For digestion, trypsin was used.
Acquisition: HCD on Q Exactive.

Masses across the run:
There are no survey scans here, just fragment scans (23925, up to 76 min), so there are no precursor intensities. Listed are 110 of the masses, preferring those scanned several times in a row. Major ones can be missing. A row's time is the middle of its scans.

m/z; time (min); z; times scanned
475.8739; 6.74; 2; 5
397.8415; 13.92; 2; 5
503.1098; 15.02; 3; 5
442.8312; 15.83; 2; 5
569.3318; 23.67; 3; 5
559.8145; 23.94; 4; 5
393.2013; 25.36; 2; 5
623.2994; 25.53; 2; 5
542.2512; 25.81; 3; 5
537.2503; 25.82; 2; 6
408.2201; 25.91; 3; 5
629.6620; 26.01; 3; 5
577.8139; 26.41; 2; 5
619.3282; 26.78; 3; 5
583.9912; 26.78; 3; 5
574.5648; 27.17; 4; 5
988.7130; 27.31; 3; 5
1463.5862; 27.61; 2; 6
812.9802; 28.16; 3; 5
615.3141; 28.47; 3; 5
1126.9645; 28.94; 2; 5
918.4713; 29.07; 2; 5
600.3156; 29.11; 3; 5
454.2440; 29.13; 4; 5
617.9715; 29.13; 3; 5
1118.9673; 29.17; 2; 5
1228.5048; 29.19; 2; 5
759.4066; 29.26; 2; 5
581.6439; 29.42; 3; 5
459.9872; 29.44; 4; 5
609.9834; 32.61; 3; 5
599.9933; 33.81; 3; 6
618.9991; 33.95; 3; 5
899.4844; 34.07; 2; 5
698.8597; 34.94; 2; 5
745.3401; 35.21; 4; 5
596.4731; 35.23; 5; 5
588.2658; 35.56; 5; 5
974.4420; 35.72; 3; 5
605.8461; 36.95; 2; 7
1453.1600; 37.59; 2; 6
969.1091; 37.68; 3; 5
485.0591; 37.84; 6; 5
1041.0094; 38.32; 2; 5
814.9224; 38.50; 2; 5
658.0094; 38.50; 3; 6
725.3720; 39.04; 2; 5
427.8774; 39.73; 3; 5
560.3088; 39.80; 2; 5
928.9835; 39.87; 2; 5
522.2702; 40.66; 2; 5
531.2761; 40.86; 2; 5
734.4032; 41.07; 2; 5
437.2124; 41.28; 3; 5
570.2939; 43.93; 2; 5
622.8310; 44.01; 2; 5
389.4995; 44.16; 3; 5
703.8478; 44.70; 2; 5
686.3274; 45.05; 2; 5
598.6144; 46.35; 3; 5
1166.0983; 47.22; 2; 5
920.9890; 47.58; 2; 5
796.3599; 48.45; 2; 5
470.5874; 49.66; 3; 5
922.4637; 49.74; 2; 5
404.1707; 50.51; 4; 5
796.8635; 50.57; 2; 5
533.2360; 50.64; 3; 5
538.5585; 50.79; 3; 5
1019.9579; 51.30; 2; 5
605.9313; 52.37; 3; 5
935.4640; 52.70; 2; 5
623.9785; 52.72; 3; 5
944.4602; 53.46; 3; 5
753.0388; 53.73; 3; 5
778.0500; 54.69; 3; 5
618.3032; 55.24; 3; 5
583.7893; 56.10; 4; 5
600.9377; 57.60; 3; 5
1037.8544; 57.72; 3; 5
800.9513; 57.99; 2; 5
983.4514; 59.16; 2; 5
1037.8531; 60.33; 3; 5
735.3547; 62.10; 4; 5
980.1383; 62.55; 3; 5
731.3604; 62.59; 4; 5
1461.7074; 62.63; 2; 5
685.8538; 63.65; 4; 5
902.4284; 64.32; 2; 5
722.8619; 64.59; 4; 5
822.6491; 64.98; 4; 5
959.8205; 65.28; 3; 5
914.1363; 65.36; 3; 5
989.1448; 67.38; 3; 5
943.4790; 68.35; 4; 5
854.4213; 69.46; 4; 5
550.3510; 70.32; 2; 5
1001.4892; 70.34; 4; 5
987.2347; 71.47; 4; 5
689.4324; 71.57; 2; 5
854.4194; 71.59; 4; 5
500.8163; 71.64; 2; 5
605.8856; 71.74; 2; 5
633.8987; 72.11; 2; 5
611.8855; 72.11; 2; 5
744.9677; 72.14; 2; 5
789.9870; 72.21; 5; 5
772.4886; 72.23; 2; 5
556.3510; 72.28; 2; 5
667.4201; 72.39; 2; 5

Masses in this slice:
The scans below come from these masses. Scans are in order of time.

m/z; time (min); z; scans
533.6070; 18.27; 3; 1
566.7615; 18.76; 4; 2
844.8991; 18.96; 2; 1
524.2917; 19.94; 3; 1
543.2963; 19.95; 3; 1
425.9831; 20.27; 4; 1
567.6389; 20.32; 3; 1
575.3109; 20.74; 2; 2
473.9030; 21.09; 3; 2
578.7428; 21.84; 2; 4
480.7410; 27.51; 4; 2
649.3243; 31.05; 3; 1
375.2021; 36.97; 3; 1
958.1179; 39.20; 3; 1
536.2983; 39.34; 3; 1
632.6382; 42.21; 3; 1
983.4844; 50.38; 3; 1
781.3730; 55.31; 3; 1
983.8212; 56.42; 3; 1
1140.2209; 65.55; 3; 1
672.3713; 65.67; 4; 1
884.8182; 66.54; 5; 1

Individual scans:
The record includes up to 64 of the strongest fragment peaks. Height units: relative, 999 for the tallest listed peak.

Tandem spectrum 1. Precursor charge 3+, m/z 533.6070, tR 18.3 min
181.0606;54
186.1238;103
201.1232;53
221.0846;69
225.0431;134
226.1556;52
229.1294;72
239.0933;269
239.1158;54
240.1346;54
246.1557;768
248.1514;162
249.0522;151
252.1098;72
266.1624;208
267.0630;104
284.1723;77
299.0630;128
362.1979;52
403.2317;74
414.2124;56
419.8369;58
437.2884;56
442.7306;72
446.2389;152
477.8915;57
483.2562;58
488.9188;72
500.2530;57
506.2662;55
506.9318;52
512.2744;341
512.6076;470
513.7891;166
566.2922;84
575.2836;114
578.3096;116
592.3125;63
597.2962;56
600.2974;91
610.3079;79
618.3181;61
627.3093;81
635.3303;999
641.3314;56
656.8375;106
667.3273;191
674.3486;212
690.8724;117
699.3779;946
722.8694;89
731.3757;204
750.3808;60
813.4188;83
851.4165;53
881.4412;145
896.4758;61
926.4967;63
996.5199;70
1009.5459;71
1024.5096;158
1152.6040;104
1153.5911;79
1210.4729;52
Matched peaks: 246.1557 -> y2, 446.2389 -> y4, 575.2836 -> y5, 674.3486 -> y6, 610.3079 -> y10^2+, 667.3273 -> y11^2+, 731.3757 -> y12^2+, 266.1624 -> b2, 1153.5911 -> b9, 229.1294 -> y2-NH3, 813.4188 -> y7-NH3, 926.4967 -> y8-NH3, 578.3096 -> y10-CH4SO^2+, 635.3303 -> y11-CH4SO^2+, 699.3779 -> y12-CH4SO^2+, 722.8694 -> y12-NH3^2+, 248.1514 -> b2-H2O, 362.1979 -> b3-H2O, 512.2744 -> precursor-CH4SO^3+, 512.6076 -> precursor-CH4SO^3+ 13C
Proposed sequence: HKNEM(+15.99)LRVEAEAR (0.99)

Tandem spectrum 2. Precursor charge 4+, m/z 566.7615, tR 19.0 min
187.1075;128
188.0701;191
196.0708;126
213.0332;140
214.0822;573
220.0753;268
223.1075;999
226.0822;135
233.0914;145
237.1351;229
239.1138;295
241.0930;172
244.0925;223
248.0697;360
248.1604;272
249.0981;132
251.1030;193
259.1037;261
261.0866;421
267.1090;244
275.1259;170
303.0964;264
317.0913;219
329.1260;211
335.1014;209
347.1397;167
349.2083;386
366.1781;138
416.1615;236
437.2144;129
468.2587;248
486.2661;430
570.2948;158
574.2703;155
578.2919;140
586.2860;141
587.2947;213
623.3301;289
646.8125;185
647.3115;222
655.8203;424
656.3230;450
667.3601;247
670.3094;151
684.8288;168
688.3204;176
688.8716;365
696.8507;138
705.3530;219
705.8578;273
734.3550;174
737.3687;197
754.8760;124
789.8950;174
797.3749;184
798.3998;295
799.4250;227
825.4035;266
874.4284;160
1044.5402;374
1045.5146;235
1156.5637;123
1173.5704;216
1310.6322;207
Matched peaks: no assignments
Proposed sequence: no peptide assigned

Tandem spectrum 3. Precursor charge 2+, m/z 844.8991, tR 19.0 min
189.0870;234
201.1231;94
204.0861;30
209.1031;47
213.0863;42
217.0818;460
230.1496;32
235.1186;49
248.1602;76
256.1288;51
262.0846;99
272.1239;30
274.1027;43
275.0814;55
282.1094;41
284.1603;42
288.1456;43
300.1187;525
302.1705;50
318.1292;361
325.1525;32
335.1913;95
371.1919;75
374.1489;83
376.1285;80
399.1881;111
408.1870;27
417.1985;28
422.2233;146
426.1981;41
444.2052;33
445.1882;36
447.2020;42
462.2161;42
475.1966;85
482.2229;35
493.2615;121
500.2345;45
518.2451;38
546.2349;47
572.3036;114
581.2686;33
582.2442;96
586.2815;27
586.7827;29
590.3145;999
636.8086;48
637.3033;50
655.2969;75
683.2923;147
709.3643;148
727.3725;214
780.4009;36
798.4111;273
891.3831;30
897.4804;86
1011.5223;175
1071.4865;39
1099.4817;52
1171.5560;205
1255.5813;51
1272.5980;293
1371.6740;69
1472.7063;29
Matched peaks: 1171.5560 -> y10, 586.2815 -> y10^2+, 1272.5980 -> y11, 636.8086 -> y11^2+, 1371.6740 -> y12, 1472.7063 -> y13, 217.0818 -> b2, 318.1292 -> b3, 417.1985 -> b4, 518.2451 -> b5, 1255.5813 -> y11-NH3, 300.1187 -> b3-H2O, 399.1881 -> b4-H2O, 500.2345 -> b5-H2O, 189.0870 -> a2, 262.0846 -> internal CTG, 284.1603 -> internal TTV-H2O, 302.1705 -> internal TTV, 586.7827 -> y10^2+ 13C
Proposed sequence: DTTVTTCTGVEMFRK (0.55)

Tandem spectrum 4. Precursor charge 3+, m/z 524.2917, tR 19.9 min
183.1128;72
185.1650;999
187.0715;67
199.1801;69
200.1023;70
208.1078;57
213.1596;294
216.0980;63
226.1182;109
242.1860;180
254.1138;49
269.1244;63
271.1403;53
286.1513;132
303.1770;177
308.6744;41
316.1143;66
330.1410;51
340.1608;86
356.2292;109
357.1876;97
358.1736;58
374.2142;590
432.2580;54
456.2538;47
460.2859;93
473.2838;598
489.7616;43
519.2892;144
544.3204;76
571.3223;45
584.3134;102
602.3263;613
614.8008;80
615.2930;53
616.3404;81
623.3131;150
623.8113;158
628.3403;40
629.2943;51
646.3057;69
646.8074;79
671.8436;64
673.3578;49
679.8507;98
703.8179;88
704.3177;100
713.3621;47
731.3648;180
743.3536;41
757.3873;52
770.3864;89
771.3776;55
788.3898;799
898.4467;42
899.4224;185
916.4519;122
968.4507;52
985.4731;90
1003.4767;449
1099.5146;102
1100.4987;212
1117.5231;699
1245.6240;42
Matched peaks: 303.1770 -> y2, 374.2142 -> y3, 473.2838 -> y4, 602.3263 -> y5, 731.3648 -> y6, 788.3898 -> y7, 916.4519 -> y8, 1003.4767 -> y9, 1117.5231 -> y10, 1245.6240 -> y11, 623.3131 -> y11^2+, 679.8507 -> y12^2+, 213.1596 -> b2, 286.1513 -> y2-NH3, 357.1876 -> y3-NH3, 456.2538 -> y4-NH3, 584.3134 -> y5-H2O, 713.3621 -> y6-H2O, 770.3864 -> y7-H2O, 898.4467 -> y8-H2O, 899.4224 -> y8-NH3, 985.4731 -> y9-H2O, 1099.5146 -> y10-H2O, 1100.4987 -> y10-NH3, 614.8008 -> y11-NH3^2+, 185.1650 -> a2, 187.0715 -> internal GE, 200.1023 -> internal AQ, 216.0980 -> internal SQ, 242.1860 -> internal LK, 316.1143 -> internal GEE, 330.1410 -> internal NSQ, 356.2292 -> internal LKN, 623.8113 -> y11^2+ 13C
Proposed sequence: VILKNSQGEEVAQR (0.99)

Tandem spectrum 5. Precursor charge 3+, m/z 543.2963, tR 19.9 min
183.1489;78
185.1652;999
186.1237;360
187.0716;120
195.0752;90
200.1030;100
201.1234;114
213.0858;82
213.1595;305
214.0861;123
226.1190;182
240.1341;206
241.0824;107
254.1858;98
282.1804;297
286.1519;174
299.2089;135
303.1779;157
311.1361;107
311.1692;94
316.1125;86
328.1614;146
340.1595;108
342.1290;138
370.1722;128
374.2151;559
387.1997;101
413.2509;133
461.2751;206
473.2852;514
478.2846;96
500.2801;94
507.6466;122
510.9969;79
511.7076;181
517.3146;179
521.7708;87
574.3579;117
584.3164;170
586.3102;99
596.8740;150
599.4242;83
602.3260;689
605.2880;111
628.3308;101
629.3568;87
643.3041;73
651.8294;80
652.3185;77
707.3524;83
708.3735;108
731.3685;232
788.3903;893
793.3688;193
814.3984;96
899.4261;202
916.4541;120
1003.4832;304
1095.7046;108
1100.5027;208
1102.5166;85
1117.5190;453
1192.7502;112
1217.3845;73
Relative to scan 4, the neutral mass is about 57.01 Da heavier. The peaks in common include scan 4's y3, y4, y5, y6, y7, y8, y9 and y10. Moved by the same mass, divided by the ion's charge: scan 4's y11^2+ to 651.8294, y12^2+ to 708.3735.
Matched peaks: 303.1779 -> y2, 374.2151 -> y3, 473.2852 -> y4, 602.3260 -> y5, 731.3685 -> y6, 788.3903 -> y7, 916.4541 -> y8, 1003.4832 -> y9, 1117.5190 -> y10, 651.8294 -> y11^2+, 708.3735 -> y12^2+, 213.1595 -> b2, 286.1519 -> y2-NH3, 584.3164 -> y5-H2O, 899.4261 -> y8-NH3, 1100.5027 -> y10-NH3, 643.3041 -> y11-NH3^2+, 185.1652 -> a2, 187.0716 -> internal GE, 200.1030 -> internal AQ, 299.2089 -> internal LK(+57.02), 316.1125 -> internal GEE, 387.1997 -> internal K(+57.02)NS, 413.2509 -> internal LK(+57.02)N, 500.2801 -> internal LK(+57.02)NS
Proposed sequence: VILK(+57.02)NSQGEEVAQR (0.90)

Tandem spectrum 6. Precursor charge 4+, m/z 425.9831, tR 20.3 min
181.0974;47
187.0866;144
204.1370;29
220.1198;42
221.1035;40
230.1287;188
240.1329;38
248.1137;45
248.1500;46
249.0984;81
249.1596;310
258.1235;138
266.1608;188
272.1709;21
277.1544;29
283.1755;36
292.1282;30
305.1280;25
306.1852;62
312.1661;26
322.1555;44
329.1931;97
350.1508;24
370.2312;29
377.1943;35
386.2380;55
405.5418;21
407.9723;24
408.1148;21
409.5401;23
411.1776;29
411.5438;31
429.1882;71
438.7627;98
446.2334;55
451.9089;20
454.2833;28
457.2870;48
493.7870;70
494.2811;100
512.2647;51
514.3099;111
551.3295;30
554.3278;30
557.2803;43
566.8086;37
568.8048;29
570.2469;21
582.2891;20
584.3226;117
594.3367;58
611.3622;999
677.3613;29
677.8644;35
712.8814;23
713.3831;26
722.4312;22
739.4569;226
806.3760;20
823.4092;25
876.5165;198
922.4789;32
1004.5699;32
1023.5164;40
Matched peaks: 272.1709 -> y2, 329.1931 -> y3, 457.2870 -> y4, 514.3099 -> y5, 611.3622 -> y6, 306.1852 -> y6^2+, 739.4569 -> y7, 370.2312 -> y7^2+, 876.5165 -> y8, 438.7627 -> y8^2+, 1004.5699 -> y9, 584.3226 -> y10^2+, 677.3613 -> y11^2+, 451.9089 -> y11^3+, 712.8814 -> y12^2+, 277.1544 -> b2, 312.1661 -> y3-NH3, 594.3367 -> y6-NH3, 722.4312 -> y7-NH3, 494.2811 -> y9-NH3^2+, 249.1596 -> a2, 230.1287 -> internal AW-CO, 258.1235 -> internal AW, 266.1608 -> internal HK, 283.1755 -> internal KPG, 292.1282 -> internal YQ, 322.1555 -> internal WY-CO, 350.1508 -> internal WY, 429.1882 -> internal YQH, 557.2803 -> internal YQHK, 677.8644 -> y11^2+ 13C, 713.3831 -> y12^2+ 13C
Proposed sequence: YIAWYQHKPGKGPR (0.99)

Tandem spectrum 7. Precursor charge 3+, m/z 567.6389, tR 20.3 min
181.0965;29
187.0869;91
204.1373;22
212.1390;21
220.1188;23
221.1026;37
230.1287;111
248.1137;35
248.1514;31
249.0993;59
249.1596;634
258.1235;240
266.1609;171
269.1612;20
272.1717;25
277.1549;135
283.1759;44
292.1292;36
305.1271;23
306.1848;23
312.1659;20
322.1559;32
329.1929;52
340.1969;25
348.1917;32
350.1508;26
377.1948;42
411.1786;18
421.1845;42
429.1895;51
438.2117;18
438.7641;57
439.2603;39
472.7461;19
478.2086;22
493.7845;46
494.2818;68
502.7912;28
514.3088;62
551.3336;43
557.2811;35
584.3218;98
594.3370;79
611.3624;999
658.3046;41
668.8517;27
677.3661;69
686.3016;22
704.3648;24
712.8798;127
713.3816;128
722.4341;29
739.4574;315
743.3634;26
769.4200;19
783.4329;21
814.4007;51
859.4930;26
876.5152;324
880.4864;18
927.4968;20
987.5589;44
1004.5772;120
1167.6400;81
Same neutral mass as scan 6, in a different charge state and at about the same time. Recurring here: scan 6's y6^2+, y7, y8, y8^2+, y9, y10^2+, y11^2+ and y12^2+.
Matched peaks: 272.1717 -> y2, 329.1929 -> y3, 514.3088 -> y5, 611.3624 -> y6, 306.1848 -> y6^2+, 739.4574 -> y7, 876.5152 -> y8, 438.7641 -> y8^2+, 1004.5772 -> y9, 502.7912 -> y9^2+, 1167.6400 -> y10, 584.3218 -> y10^2+, 677.3661 -> y11^2+, 712.8798 -> y12^2+, 769.4200 -> y13^2+, 277.1549 -> b2, 348.1917 -> b3, 312.1659 -> y3-NH3, 594.3370 -> y6-NH3, 722.4341 -> y7-NH3, 859.4930 -> y8-NH3, 494.2818 -> y9-NH3^2+, 668.8517 -> y11-NH3^2+, 704.3648 -> y12-NH3^2+, 249.1596 -> a2, 230.1287 -> internal AW-CO, 258.1235 -> internal AW, 266.1609 -> internal HK, 283.1759 -> internal KPG, 292.1292 -> internal YQ, 322.1559 -> internal WY-CO, 340.1969 -> internal PGKG, 350.1508 -> internal WY, 421.1845 -> internal AWY, 429.1895 -> internal YQH, 478.2086 -> internal WYQ, 557.2811 -> internal YQHK, 713.3816 -> y12^2+ 13C
Proposed sequence: YIAWYQHKPGKGPR (0.99)

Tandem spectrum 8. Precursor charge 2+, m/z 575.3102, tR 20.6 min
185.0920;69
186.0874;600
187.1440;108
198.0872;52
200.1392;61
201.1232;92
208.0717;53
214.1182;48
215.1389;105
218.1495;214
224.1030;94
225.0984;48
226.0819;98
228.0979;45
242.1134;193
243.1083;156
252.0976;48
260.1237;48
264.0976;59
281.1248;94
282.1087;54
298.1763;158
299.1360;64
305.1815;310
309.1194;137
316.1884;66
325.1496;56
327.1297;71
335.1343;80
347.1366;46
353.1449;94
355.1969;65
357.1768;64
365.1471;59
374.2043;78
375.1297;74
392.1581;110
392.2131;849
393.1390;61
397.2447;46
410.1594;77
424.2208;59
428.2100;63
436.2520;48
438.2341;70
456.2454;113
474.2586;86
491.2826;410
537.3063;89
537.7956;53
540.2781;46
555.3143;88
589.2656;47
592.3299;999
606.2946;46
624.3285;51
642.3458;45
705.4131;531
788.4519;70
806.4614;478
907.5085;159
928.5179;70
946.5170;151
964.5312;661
Matched peaks: 218.1495 -> y2, 305.1815 -> y3, 392.2131 -> y4, 491.2826 -> y5, 592.3299 -> y6, 705.4131 -> y7, 806.4614 -> y8, 907.5085 -> y9, 964.5312 -> y10, 186.0874 -> b2, 243.1083 -> b3, 200.1392 -> y2-H2O, 201.1232 -> y2-NH3, 374.2043 -> y4-H2O, 474.2586 -> y5-NH3, 788.4519 -> y8-H2O, 946.5170 -> y10-H2O, 537.7956 -> y11-H2O^2+, 225.0984 -> b3-H2O, 226.0819 -> b3-NH3, 327.1297 -> b4-NH3, 540.2781 -> b6-H2O, 187.1440 -> internal TL-CO, 215.1389 -> internal TL, 242.1134 -> internal GTT-H2O, 260.1237 -> internal GTT, 298.1763 -> internal TTL-H2O, 316.1884 -> internal TTL
Proposed sequence: GQGTTLTVSSAK (0.50) or GQGTTITVSSAK (0.50)

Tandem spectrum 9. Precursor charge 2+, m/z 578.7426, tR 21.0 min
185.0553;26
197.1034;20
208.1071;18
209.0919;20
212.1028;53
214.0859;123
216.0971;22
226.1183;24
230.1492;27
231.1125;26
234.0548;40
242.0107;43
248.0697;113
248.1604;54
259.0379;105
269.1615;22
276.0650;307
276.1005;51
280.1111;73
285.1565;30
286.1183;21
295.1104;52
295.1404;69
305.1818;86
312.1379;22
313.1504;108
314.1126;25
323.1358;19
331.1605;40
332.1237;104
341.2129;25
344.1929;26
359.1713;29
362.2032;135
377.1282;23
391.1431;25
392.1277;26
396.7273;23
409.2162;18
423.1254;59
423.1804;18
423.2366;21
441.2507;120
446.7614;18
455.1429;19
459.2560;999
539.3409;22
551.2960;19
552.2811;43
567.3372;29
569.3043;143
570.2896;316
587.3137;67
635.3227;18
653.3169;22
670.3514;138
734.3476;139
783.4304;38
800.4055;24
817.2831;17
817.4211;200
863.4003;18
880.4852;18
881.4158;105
Matched peaks: 248.1604 -> y2, 305.1818 -> y3, 362.2032 -> y4, 459.2560 -> y5, 587.3137 -> y6, 734.3476 -> y7, 881.4158 -> y8, 276.0650 -> b2, 230.1492 -> y2-H2O, 344.1929 -> y4-H2O, 569.3043 -> y6-H2O, 570.2896 -> y6-NH3, 285.1565 -> y6-H2O^2+, 670.3514 -> y7-CH4SO, 817.4211 -> y8-CH4SO, 863.4003 -> y8-H2O, 248.0697 -> a2, 212.1028 -> internal PGG, 216.0971 -> internal GGT, 226.1183 -> internal QP, 276.1005 -> internal M(+15.99)Q, 295.1104 -> internal FM(+15.99), 313.1504 -> internal PGGT, 455.1429 -> internal C(+57.02)FM(+15.99)
Proposed sequence: DC(+57.02)FM(+15.99)QPGGTK (0.99)

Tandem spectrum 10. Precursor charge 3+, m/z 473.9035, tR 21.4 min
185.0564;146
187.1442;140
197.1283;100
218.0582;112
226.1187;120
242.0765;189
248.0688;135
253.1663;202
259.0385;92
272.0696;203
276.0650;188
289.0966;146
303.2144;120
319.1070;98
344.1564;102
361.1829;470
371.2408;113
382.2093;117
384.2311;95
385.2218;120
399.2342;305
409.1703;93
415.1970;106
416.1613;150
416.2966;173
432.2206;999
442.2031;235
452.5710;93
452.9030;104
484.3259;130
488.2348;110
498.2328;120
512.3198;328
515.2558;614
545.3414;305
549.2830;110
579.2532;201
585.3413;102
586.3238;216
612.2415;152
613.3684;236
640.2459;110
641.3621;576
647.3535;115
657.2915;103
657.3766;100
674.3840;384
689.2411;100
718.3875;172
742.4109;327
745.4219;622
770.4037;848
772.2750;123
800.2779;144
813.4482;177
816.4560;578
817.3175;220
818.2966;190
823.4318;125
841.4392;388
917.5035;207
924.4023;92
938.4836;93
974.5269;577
Matched peaks: 361.1829 -> y3, 432.2206 -> y4, 579.2532 -> y5, 399.2342 -> b3, 512.3198 -> b4, 641.3621 -> b5, 770.4037 -> b6, 841.4392 -> b7, 344.1564 -> y3-NH3, 415.1970 -> y4-NH3, 515.2558 -> y5-CH4SO, 253.1663 -> b2-NH3, 382.2093 -> b3-NH3, 823.4318 -> b7-H2O, 371.2408 -> a3, 484.3259 -> a4, 613.3684 -> a5, 742.4109 -> a6, 813.4482 -> a7, 452.5710 -> precursor-CH4SO^3+, 452.9030 -> precursor-CH4SO^3+ 13C
Proposed sequence: IRELEEAM(+15.99)AGER (0.99)

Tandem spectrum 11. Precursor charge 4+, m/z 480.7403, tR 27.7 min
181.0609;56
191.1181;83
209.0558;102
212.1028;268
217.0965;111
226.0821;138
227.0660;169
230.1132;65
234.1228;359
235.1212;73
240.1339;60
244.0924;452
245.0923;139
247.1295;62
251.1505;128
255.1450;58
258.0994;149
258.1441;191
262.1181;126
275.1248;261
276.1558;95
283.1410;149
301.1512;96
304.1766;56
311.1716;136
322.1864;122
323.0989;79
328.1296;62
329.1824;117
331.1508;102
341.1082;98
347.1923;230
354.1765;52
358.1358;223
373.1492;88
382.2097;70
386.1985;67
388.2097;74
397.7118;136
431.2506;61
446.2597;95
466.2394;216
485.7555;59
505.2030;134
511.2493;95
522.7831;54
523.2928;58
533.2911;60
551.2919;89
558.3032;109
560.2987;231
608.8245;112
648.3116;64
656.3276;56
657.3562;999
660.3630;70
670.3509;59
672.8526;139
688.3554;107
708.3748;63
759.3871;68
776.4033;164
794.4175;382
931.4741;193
Matched peaks: 276.1558 -> y2, 347.1923 -> y3, 446.2597 -> y4, 560.2987 -> y5, 657.3562 -> y6, 329.1824 -> y6^2+, 794.4175 -> y7, 397.7118 -> y7^2+, 931.4741 -> y8, 466.2394 -> y8^2+, 522.7831 -> y9^2+, 558.3032 -> y10^2+, 608.8245 -> y11^2+, 672.8526 -> y13^2+, 708.3748 -> y14^2+, 244.0924 -> b2, 358.1358 -> b3, 505.2030 -> b4, 258.1441 -> y2-H2O, 776.4033 -> y7-H2O, 226.0821 -> b2-H2O, 227.0660 -> b2-NH3, 341.1082 -> b3-NH3, 212.1028 -> internal PN, 230.1132 -> internal GAT, 234.1228 -> internal NF-CO, 235.1212 -> internal HP, 247.1295 -> internal HH-CO, 251.1505 -> internal IH, 262.1181 -> internal NF, 275.1248 -> internal HH, 301.1512 -> internal AGAT, 311.1716 -> internal PNV, 322.1864 -> internal AIH, 382.2097 -> internal PNVA, 388.2097 -> internal IHH, 511.2493 -> internal PNVAE
Proposed sequence: DQNFAGATAIHHPNVAEK (0.99)

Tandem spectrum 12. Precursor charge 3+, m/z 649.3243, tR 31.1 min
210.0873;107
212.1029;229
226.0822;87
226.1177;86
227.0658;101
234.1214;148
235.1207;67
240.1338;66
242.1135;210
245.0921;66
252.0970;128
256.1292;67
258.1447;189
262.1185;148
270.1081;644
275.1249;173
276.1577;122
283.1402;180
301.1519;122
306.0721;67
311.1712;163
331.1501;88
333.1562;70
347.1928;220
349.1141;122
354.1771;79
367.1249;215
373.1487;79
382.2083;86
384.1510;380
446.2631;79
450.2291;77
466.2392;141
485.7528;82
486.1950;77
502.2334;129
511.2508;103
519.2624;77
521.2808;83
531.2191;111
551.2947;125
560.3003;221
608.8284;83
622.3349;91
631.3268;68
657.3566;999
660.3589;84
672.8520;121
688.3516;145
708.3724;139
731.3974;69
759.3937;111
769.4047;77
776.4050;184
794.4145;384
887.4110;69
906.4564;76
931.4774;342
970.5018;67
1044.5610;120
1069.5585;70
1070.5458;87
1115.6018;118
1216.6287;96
Compared with scan 11, the neutral mass is about 26.02 Da heavier. Shared peaks include that scan's y5, y6, y7, y8, y8^2+, y11^2+, y13^2+ and y14^2+. Moved by the same mass: that scan's b2 to 270.1081, b3 to 384.1510, b4 to 531.2191.
Matched peaks: 276.1577 -> y2, 347.1928 -> y3, 446.2631 -> y4, 560.3003 -> y5, 657.3566 -> y6, 794.4145 -> y7, 931.4774 -> y8, 466.2392 -> y8^2+, 1044.5610 -> y9, 1115.6018 -> y10, 1216.6287 -> y11, 608.8284 -> y11^2+, 672.8520 -> y13^2+, 708.3724 -> y14^2+, 270.1081 -> b2, 384.1510 -> b3, 531.2191 -> b4, 258.1447 -> y2-H2O, 776.4050 -> y7-H2O, 252.0970 -> b2-H2O, 367.1249 -> b3-NH3, 242.1135 -> a2, 212.1029 -> internal PN, 234.1214 -> internal NF-CO, 235.1207 -> internal HP, 262.1185 -> internal NF, 275.1249 -> internal HH, 301.1519 -> internal AGAT, 311.1712 -> internal PNV, 333.1562 -> internal NFA, 382.2083 -> internal PNVA, 511.2508 -> internal PNVAE
Proposed sequence: (+26.02)-DQNFAGATAIHHPNVAEK (0.90)

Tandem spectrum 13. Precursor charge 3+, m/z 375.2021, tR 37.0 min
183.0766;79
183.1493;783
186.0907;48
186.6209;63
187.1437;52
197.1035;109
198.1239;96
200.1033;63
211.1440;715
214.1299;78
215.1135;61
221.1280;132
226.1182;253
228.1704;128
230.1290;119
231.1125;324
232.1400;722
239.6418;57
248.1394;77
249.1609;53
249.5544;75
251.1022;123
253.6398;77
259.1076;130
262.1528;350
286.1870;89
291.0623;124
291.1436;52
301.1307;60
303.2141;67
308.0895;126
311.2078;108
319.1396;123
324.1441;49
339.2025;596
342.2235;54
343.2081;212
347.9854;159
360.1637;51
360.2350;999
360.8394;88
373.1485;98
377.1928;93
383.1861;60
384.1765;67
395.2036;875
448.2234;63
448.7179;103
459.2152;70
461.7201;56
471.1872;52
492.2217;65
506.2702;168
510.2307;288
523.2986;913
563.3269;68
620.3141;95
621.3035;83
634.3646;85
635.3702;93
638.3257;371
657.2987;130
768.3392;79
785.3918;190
Matched peaks: 303.2141 -> y2, 360.2350 -> y3, 523.2986 -> y4, 262.1528 -> y4^2+, 638.3257 -> y5, 785.3918 -> y6, 211.1440 -> b2, 339.2025 -> b3, 286.1870 -> y2-NH3, 342.2235 -> y3-H2O, 343.2081 -> y3-NH3, 506.2702 -> y4-NH3, 253.6398 -> y4-NH3^2+, 620.3141 -> y5-H2O, 621.3035 -> y5-NH3, 448.2234 -> y7-H2O^2+, 448.7179 -> y7-NH3^2+, 183.1493 -> a2, 311.2078 -> a3, 200.1033 -> internal AQ, 214.1299 -> internal GR, 377.1928 -> internal YGR, 492.2217 -> internal DYGR
Proposed sequence: (+26.02)-LAQFDYGRK (0.90)

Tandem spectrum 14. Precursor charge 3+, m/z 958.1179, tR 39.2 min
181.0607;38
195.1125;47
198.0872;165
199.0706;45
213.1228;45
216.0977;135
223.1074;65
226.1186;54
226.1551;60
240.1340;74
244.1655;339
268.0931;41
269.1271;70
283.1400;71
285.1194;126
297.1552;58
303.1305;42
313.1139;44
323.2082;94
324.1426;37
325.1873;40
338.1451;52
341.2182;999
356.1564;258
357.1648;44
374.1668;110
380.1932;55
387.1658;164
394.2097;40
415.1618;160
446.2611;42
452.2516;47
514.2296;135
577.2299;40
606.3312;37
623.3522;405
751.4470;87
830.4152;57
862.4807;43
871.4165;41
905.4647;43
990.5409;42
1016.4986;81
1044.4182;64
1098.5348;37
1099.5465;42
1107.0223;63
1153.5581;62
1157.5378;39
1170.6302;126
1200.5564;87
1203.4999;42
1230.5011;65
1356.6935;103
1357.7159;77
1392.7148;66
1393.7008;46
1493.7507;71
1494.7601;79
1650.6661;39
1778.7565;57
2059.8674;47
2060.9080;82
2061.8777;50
Matched peaks: 244.1655 -> y2, 341.2182 -> y3, 623.3522 -> y6, 751.4470 -> y7, 1170.6302 -> y10, 1356.6935 -> y11, 1493.7507 -> y12, 1200.5564 -> y20^2+, 374.1668 -> b4, 226.1551 -> y2-H2O, 323.2082 -> y3-H2O, 452.2516 -> y4-NH3, 606.3312 -> y6-NH3, 862.4807 -> y8-NH3, 990.5409 -> y9-NH3, 269.1271 -> b3-H2O, 356.1564 -> b4-H2O, 195.1125 -> internal PP, 198.0872 -> internal SQ-H2O, 216.0977 -> internal SQ, 226.1186 -> internal QP, 283.1400 -> internal PGQ, 285.1194 -> internal SQS-H2O, 303.1305 -> internal SQS, 324.1426 -> internal HW, 380.1932 -> internal PGQP, 1494.7601 -> y12 13C
Proposed sequence: ASQSVSTSSYSYMHWYQQKPGQPPK (0.90)

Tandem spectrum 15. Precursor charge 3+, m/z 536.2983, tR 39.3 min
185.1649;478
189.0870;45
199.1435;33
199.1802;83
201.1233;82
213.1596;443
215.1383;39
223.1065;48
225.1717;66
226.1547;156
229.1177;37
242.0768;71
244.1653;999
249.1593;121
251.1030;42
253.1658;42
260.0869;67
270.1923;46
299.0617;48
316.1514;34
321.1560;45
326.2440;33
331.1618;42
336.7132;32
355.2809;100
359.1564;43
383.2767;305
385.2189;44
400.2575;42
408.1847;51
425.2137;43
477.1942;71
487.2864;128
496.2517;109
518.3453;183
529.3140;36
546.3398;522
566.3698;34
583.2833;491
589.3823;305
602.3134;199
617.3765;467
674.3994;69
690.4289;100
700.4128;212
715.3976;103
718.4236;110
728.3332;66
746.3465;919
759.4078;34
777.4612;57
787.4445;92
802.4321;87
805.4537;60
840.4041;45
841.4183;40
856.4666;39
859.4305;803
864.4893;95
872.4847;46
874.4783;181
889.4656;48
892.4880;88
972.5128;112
Matched peaks: 244.1653 -> y2, 400.2575 -> y4, 487.2864 -> y5, 602.3134 -> y6, 715.3976 -> y7, 802.4321 -> y8, 889.4656 -> y9, 270.1923 -> b2, 383.2767 -> b3, 546.3398 -> b4, 617.3765 -> b5, 718.4236 -> b6, 805.4537 -> b7, 892.4880 -> b8, 226.1547 -> y2-H2O, 253.1658 -> b2-NH3, 529.3140 -> b4-NH3, 700.4128 -> b6-H2O, 787.4445 -> b7-H2O, 874.4783 -> b8-H2O, 355.2809 -> a3, 518.3453 -> a4, 589.3823 -> a5, 690.4289 -> a6, 777.4612 -> a7, 864.4893 -> a8, 189.0870 -> internal TS, 201.1233 -> internal SL, 229.1177 -> internal LD, 242.0768 -> internal DSG-H2O, 260.0869 -> internal DSG, 316.1514 -> internal SLD, 359.1564 -> internal DSGV
Proposed sequence: RLIYATSSLDSGVPK (0.99)

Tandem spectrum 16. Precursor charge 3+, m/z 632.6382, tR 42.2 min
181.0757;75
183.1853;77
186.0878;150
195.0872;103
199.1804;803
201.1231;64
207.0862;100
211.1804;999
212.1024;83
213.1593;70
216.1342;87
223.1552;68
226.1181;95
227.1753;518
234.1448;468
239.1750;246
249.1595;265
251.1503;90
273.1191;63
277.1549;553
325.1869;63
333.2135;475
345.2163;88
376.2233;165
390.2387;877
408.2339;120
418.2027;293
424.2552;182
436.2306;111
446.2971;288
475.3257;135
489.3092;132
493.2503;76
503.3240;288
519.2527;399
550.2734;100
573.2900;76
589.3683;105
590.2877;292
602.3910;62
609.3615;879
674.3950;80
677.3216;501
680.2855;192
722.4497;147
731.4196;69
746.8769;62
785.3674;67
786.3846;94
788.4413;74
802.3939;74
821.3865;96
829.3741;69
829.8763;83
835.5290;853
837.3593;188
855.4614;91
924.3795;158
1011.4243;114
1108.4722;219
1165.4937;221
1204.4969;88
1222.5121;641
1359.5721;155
Matched peaks: 418.2027 -> y4, 519.2527 -> y5, 590.2877 -> y6, 677.3216 -> y7, 837.3593 -> y8, 924.3795 -> y9, 1011.4243 -> y10, 1108.4722 -> y11, 1165.4937 -> y12, 1222.5121 -> y13, 1359.5721 -> y14, 680.2855 -> y14^2+, 829.3741 -> y17^2+, 239.1750 -> b2, 424.2552 -> b4, 674.3950 -> b6, 731.4196 -> b7, 788.4413 -> b8, 273.1191 -> y2-NH3, 1204.4969 -> y13-H2O, 211.1804 -> a2, 212.1024 -> internal GGP, 436.2306 -> internal GQLH, 829.8763 -> y17^2+ 13C
Proposed sequence: (+26.02)-VLGQLHGGPSSC(+57.02)SATGADR (0.80)

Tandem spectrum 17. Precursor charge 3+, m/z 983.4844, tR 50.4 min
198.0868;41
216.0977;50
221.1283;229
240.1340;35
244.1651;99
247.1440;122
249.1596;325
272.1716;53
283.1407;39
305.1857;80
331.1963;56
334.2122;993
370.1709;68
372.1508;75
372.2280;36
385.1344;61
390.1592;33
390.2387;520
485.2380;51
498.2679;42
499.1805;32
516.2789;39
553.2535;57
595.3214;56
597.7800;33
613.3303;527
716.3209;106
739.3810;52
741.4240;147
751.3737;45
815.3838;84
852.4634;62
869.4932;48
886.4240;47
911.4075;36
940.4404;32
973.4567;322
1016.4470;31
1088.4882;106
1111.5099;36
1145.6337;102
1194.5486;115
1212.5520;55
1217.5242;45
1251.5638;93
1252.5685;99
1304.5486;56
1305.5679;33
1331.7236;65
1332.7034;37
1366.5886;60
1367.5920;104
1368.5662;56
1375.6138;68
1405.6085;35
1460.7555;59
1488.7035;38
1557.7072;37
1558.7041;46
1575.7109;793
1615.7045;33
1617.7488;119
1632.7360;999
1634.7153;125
Matched peaks: 244.1651 -> y2, 331.1963 -> y3, 516.2789 -> y5, 613.3303 -> y6, 741.4240 -> y7, 869.4932 -> y8, 1145.6337 -> y10, 1331.7236 -> y11, 1460.7555 -> y12, 390.1592 -> b4, 739.3810 -> b7, 940.4404 -> b9, 1111.5099 -> b11, 1212.5520 -> b12, 1375.6138 -> b13, 1488.7035 -> b14, 1617.7488 -> b15, 221.1283 -> y4-H2O^2+, 498.2679 -> y5-H2O, 595.3214 -> y6-H2O, 852.4634 -> y8-NH3, 372.1508 -> b4-H2O, 485.2380 -> b5-H2O, 1194.5486 -> b12-H2O, 597.7800 -> b12-H2O^2+, 283.1407 -> internal PGQ, 370.1709 -> internal PGQS
Proposed sequence: SSQSIVHSNGNTYLEWYLQKPGQSPK (0.90)

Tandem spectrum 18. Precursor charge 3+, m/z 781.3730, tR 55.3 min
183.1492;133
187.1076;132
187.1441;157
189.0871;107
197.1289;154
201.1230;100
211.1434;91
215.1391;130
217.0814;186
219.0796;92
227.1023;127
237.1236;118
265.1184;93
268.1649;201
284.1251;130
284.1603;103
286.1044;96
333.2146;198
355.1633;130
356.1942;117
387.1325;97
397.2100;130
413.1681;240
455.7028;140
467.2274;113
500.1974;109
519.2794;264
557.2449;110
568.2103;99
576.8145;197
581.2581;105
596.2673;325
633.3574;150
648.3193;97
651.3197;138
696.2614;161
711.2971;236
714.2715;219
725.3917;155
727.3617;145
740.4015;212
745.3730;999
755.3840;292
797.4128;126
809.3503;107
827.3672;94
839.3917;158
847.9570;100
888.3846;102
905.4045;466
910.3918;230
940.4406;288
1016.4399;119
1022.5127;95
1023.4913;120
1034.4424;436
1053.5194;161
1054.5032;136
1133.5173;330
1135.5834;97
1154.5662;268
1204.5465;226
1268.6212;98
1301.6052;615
Matched peaks: 333.2146 -> y3, 519.2794 -> y5, 648.3193 -> y6, 745.3730 -> y7, 905.4045 -> y8, 1034.4424 -> y9, 1133.5173 -> y10, 1204.5465 -> y11, 1301.6052 -> y12, 265.1184 -> b2, 714.2715 -> b6, 827.3672 -> b7, 727.3617 -> y7-H2O, 888.3846 -> y8-NH3, 1016.4399 -> y9-H2O, 568.2103 -> b5-H2O, 696.2614 -> b6-H2O, 809.3503 -> b7-H2O, 910.3918 -> b8-H2O, 1023.4913 -> b9-H2O, 237.1236 -> a2, 183.1492 -> internal LP-CO, 187.1076 -> internal SV, 187.1441 -> internal LT-CO, 189.0871 -> internal ES-CO, 197.1289 -> internal LT-H2O, 211.1434 -> internal LP, 215.1391 -> internal LT, 217.0814 -> internal ES, 227.1023 -> internal PE, 268.1649 -> internal PAV, 284.1251 -> internal PEG, 387.1325 -> internal EC(+57.02)P, 397.2100 -> internal PAVE, 413.1681 -> internal PEGE, 500.1974 -> internal PEGES
Proposed sequence: YTM(+15.99)SSQLTLPAVEC(+57.02)PEGESVK (0.99)

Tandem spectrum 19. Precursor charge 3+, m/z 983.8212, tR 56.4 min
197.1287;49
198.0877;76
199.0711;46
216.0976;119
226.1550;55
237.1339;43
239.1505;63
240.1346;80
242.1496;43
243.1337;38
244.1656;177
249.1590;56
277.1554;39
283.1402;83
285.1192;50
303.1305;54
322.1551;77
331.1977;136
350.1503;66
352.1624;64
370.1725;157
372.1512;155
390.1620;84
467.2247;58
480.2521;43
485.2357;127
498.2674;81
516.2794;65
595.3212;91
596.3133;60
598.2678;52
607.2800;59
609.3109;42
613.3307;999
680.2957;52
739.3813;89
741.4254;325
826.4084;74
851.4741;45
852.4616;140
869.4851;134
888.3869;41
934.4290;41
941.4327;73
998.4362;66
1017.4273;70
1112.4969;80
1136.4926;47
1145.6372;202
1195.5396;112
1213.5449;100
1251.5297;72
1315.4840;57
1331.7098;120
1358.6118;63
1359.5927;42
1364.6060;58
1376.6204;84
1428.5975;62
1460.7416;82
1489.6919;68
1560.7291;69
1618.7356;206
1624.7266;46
Relative to scan 17, this peptide measures about 1.01 Da heavier. Recurring here: that scan's y3, y5, y6, y7, y8, y10, y11 and y12. Shifted by that mass: scan 17's b9 to 941.4327, b11 to 1112.4969, b12 to 1213.5449, b13 to 1376.6204, b14 to 1489.6919.
Matched peaks: 244.1656 -> y2, 331.1977 -> y3, 516.2794 -> y5, 613.3307 -> y6, 741.4254 -> y7, 869.4851 -> y8, 1145.6372 -> y10, 1331.7098 -> y11, 1460.7416 -> y12, 303.1305 -> b3, 390.1620 -> b4, 826.4084 -> b8, 941.4327 -> b9, 1112.4969 -> b11, 1213.5449 -> b12, 607.2800 -> b12^2+, 1376.6204 -> b13, 1489.6919 -> b14, 1618.7356 -> b15, 226.1550 -> y2-H2O, 498.2674 -> y5-H2O, 595.3212 -> y6-H2O, 851.4741 -> y8-H2O, 852.4616 -> y8-NH3, 285.1192 -> b3-H2O, 372.1512 -> b4-H2O, 485.2357 -> b5-H2O, 1195.5396 -> b12-H2O, 598.2678 -> b12-H2O^2+, 1359.5927 -> b13-NH3, 680.2957 -> b13-NH3^2+, 198.0877 -> internal SQ-H2O, 216.0976 -> internal SQ, 237.1339 -> internal VH, 242.1496 -> internal LQ, 243.1337 -> internal LE, 249.1590 -> internal YL-CO, 277.1554 -> internal YL, 283.1402 -> internal PGQ, 322.1551 -> internal WY-CO, 350.1503 -> internal WY, 370.1725 -> internal PGQS, 467.2247 -> internal PGQSP
Proposed sequence: SSQSIVHSN(+0.98)GNTYLEWYLQKPGQSPK (0.95)

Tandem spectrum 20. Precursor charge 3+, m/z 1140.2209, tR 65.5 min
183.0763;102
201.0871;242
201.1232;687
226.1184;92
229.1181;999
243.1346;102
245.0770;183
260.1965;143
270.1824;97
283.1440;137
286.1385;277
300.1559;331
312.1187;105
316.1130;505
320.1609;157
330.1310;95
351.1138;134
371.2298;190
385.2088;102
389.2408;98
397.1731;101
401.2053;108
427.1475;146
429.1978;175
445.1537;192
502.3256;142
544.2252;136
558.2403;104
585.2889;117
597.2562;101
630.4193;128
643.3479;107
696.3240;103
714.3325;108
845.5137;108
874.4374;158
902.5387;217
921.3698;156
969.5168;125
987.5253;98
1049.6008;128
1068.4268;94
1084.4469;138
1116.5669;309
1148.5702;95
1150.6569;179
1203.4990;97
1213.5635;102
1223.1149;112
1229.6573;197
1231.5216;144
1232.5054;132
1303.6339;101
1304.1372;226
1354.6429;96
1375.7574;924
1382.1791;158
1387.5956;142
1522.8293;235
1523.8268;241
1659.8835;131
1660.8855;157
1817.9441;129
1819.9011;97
Matched peaks: 260.1965 -> y2, 389.2408 -> y3, 502.3256 -> y4, 630.4193 -> y5, 845.5137 -> y8, 902.5387 -> y9, 1049.6008 -> y10, 1150.6569 -> y11, 371.2298 -> y3-H2O
Proposed sequence: MEAEDLGIYFC(+57.02)SQTTHVPWTFGGGTKLEIK isolated at M+3 (0.85)

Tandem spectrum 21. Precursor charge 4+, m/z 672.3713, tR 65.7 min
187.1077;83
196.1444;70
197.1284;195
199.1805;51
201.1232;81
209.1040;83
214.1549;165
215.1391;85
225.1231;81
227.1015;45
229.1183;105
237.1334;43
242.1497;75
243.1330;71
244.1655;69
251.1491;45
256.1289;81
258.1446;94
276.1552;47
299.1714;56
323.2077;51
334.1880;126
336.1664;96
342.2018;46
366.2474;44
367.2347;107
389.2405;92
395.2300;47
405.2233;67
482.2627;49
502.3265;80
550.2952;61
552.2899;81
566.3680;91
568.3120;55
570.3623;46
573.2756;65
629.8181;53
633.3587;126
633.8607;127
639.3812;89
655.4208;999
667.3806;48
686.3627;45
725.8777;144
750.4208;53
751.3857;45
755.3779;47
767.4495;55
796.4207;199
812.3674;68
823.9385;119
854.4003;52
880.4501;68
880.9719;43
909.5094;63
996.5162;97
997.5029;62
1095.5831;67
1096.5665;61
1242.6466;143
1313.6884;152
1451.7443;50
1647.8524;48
Matched peaks: 276.1552 -> y2, 389.2405 -> y3, 502.3265 -> y4, 639.3812 -> y5, 767.4495 -> y6, 996.5162 -> y8, 1095.5831 -> y9, 1242.6466 -> y10, 1313.6884 -> y11, 725.8777 -> y12^2+, 823.9385 -> y14^2+, 242.1497 -> b2, 299.1714 -> b3, 258.1446 -> y2-H2O, 750.4208 -> y6-NH3, 225.1231 -> b2-NH3, 395.2300 -> b4-NH3, 482.2627 -> b5-NH3, 568.3120 -> b6-H2O, 667.3806 -> b7-H2O, 796.4207 -> b8-H2O, 909.5094 -> b9-H2O, 214.1549 -> a2, 334.1880 -> internal PVH, 342.2018 -> internal VEL, 405.2233 -> internal PVHA
Proposed sequence: QLGISSVELLPVHAFVNDQHLLEK (0.99)

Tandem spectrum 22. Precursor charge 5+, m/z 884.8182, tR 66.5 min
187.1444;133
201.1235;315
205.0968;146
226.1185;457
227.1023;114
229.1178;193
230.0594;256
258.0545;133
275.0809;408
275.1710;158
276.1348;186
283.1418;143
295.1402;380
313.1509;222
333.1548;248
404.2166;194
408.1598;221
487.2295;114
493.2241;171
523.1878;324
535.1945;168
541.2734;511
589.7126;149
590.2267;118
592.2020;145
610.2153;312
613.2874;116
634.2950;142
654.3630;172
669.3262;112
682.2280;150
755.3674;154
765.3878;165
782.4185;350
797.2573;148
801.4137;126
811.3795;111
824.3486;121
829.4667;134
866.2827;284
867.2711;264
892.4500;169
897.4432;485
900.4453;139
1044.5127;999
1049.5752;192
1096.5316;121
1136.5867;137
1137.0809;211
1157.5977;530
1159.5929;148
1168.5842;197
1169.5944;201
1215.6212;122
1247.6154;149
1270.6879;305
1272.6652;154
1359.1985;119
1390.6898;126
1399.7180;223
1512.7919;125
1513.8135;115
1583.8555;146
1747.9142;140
Matched peaks: 275.1710 -> y3, 404.2166 -> y4, 541.2734 -> y5, 654.3630 -> y6, 782.4185 -> y7, 897.4432 -> y8, 1044.5127 -> y9, 1157.5977 -> y10, 1270.6879 -> y11, 1399.7180 -> y12, 1512.7919 -> y13, 1583.8555 -> y14, 1168.5842 -> y20^2+, 1247.6154 -> y22^2+, 275.0809 -> b2, 535.1945 -> b4, 682.2280 -> b5, 797.2573 -> b6, 201.1235 -> y2-NH3, 765.3878 -> y7-NH3, 1136.5867 -> y20-CH4SO^2+, 1159.5929 -> y20-H2O^2+, 1215.6212 -> y22-CH4SO^2+, 258.0545 -> b2-NH3, 866.2827 -> b7-H2O, 867.2711 -> b7-NH3, 205.0968 -> internal GF, 226.1185 -> internal PQ, 276.1348 -> internal FQ, 295.1402 -> internal SPQ-H2O, 313.1509 -> internal SPQ, 333.1548 -> internal GFQ, 408.1598 -> internal PYM(+15.99), 523.1878 -> internal PYM(+15.99)D, 610.2153 -> internal PYM(+15.99)DS, 1137.0809 -> y20-CH4SO^2+ 13C
Proposed sequence: C(+57.02)NPYM(+15.99)DSPQSIGFQATISAPHM(+15.99)HAYALELLFDQLHEGAK (0.90)

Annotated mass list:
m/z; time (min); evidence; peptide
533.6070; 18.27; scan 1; HKNEM(+15.99)LRVEAEAR
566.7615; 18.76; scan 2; not assigned
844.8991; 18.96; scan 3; DTTVTTCTGVEMFRK (uncertain)
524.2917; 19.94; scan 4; VILKNSQGEEVAQR
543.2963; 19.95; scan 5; VILK(+57.02)NSQGEEVAQR
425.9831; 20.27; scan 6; YIAWYQHKPGKGPR
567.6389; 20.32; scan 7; YIAWYQHKPGKGPR
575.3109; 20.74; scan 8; GQGTTLTVSSAK (I or L uncertain)
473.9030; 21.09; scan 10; IRELEEAM(+15.99)AGER
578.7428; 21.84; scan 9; DC(+57.02)FM(+15.99)QPGGTK
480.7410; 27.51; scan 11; DQNFAGATAIHHPNVAEK
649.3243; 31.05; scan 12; (+26.02)-DQNFAGATAIHHPNVAEK
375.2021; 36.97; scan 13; (+26.02)-LAQFDYGRK
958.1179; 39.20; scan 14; ASQSVSTSSYSYMHWYQQKPGQPPK
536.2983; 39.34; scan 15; RLIYATSSLDSGVPK
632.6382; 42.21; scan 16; (+26.02)-VLGQLHGGPSSC(+57.02)SATGADR (uncertain)
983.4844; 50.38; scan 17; SSQSIVHSNGNTYLEWYLQKPGQSPK
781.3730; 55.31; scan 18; YTM(+15.99)SSQLTLPAVEC(+57.02)PEGESVK
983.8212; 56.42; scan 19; SSQSIVHSN(+0.98)GNTYLEWYLQKPGQSPK
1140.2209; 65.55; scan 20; MEAEDLGIYFC(+57.02)SQTTHVPWTFGGGTKLEIK isolated at M+3
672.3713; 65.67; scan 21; QLGISSVELLPVHAFVNDQHLLEK
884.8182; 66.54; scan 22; C(+57.02)NPYM(+15.99)DSPQSIGFQATISAPHM(+15.99)HAYALELLFDQLHEGAK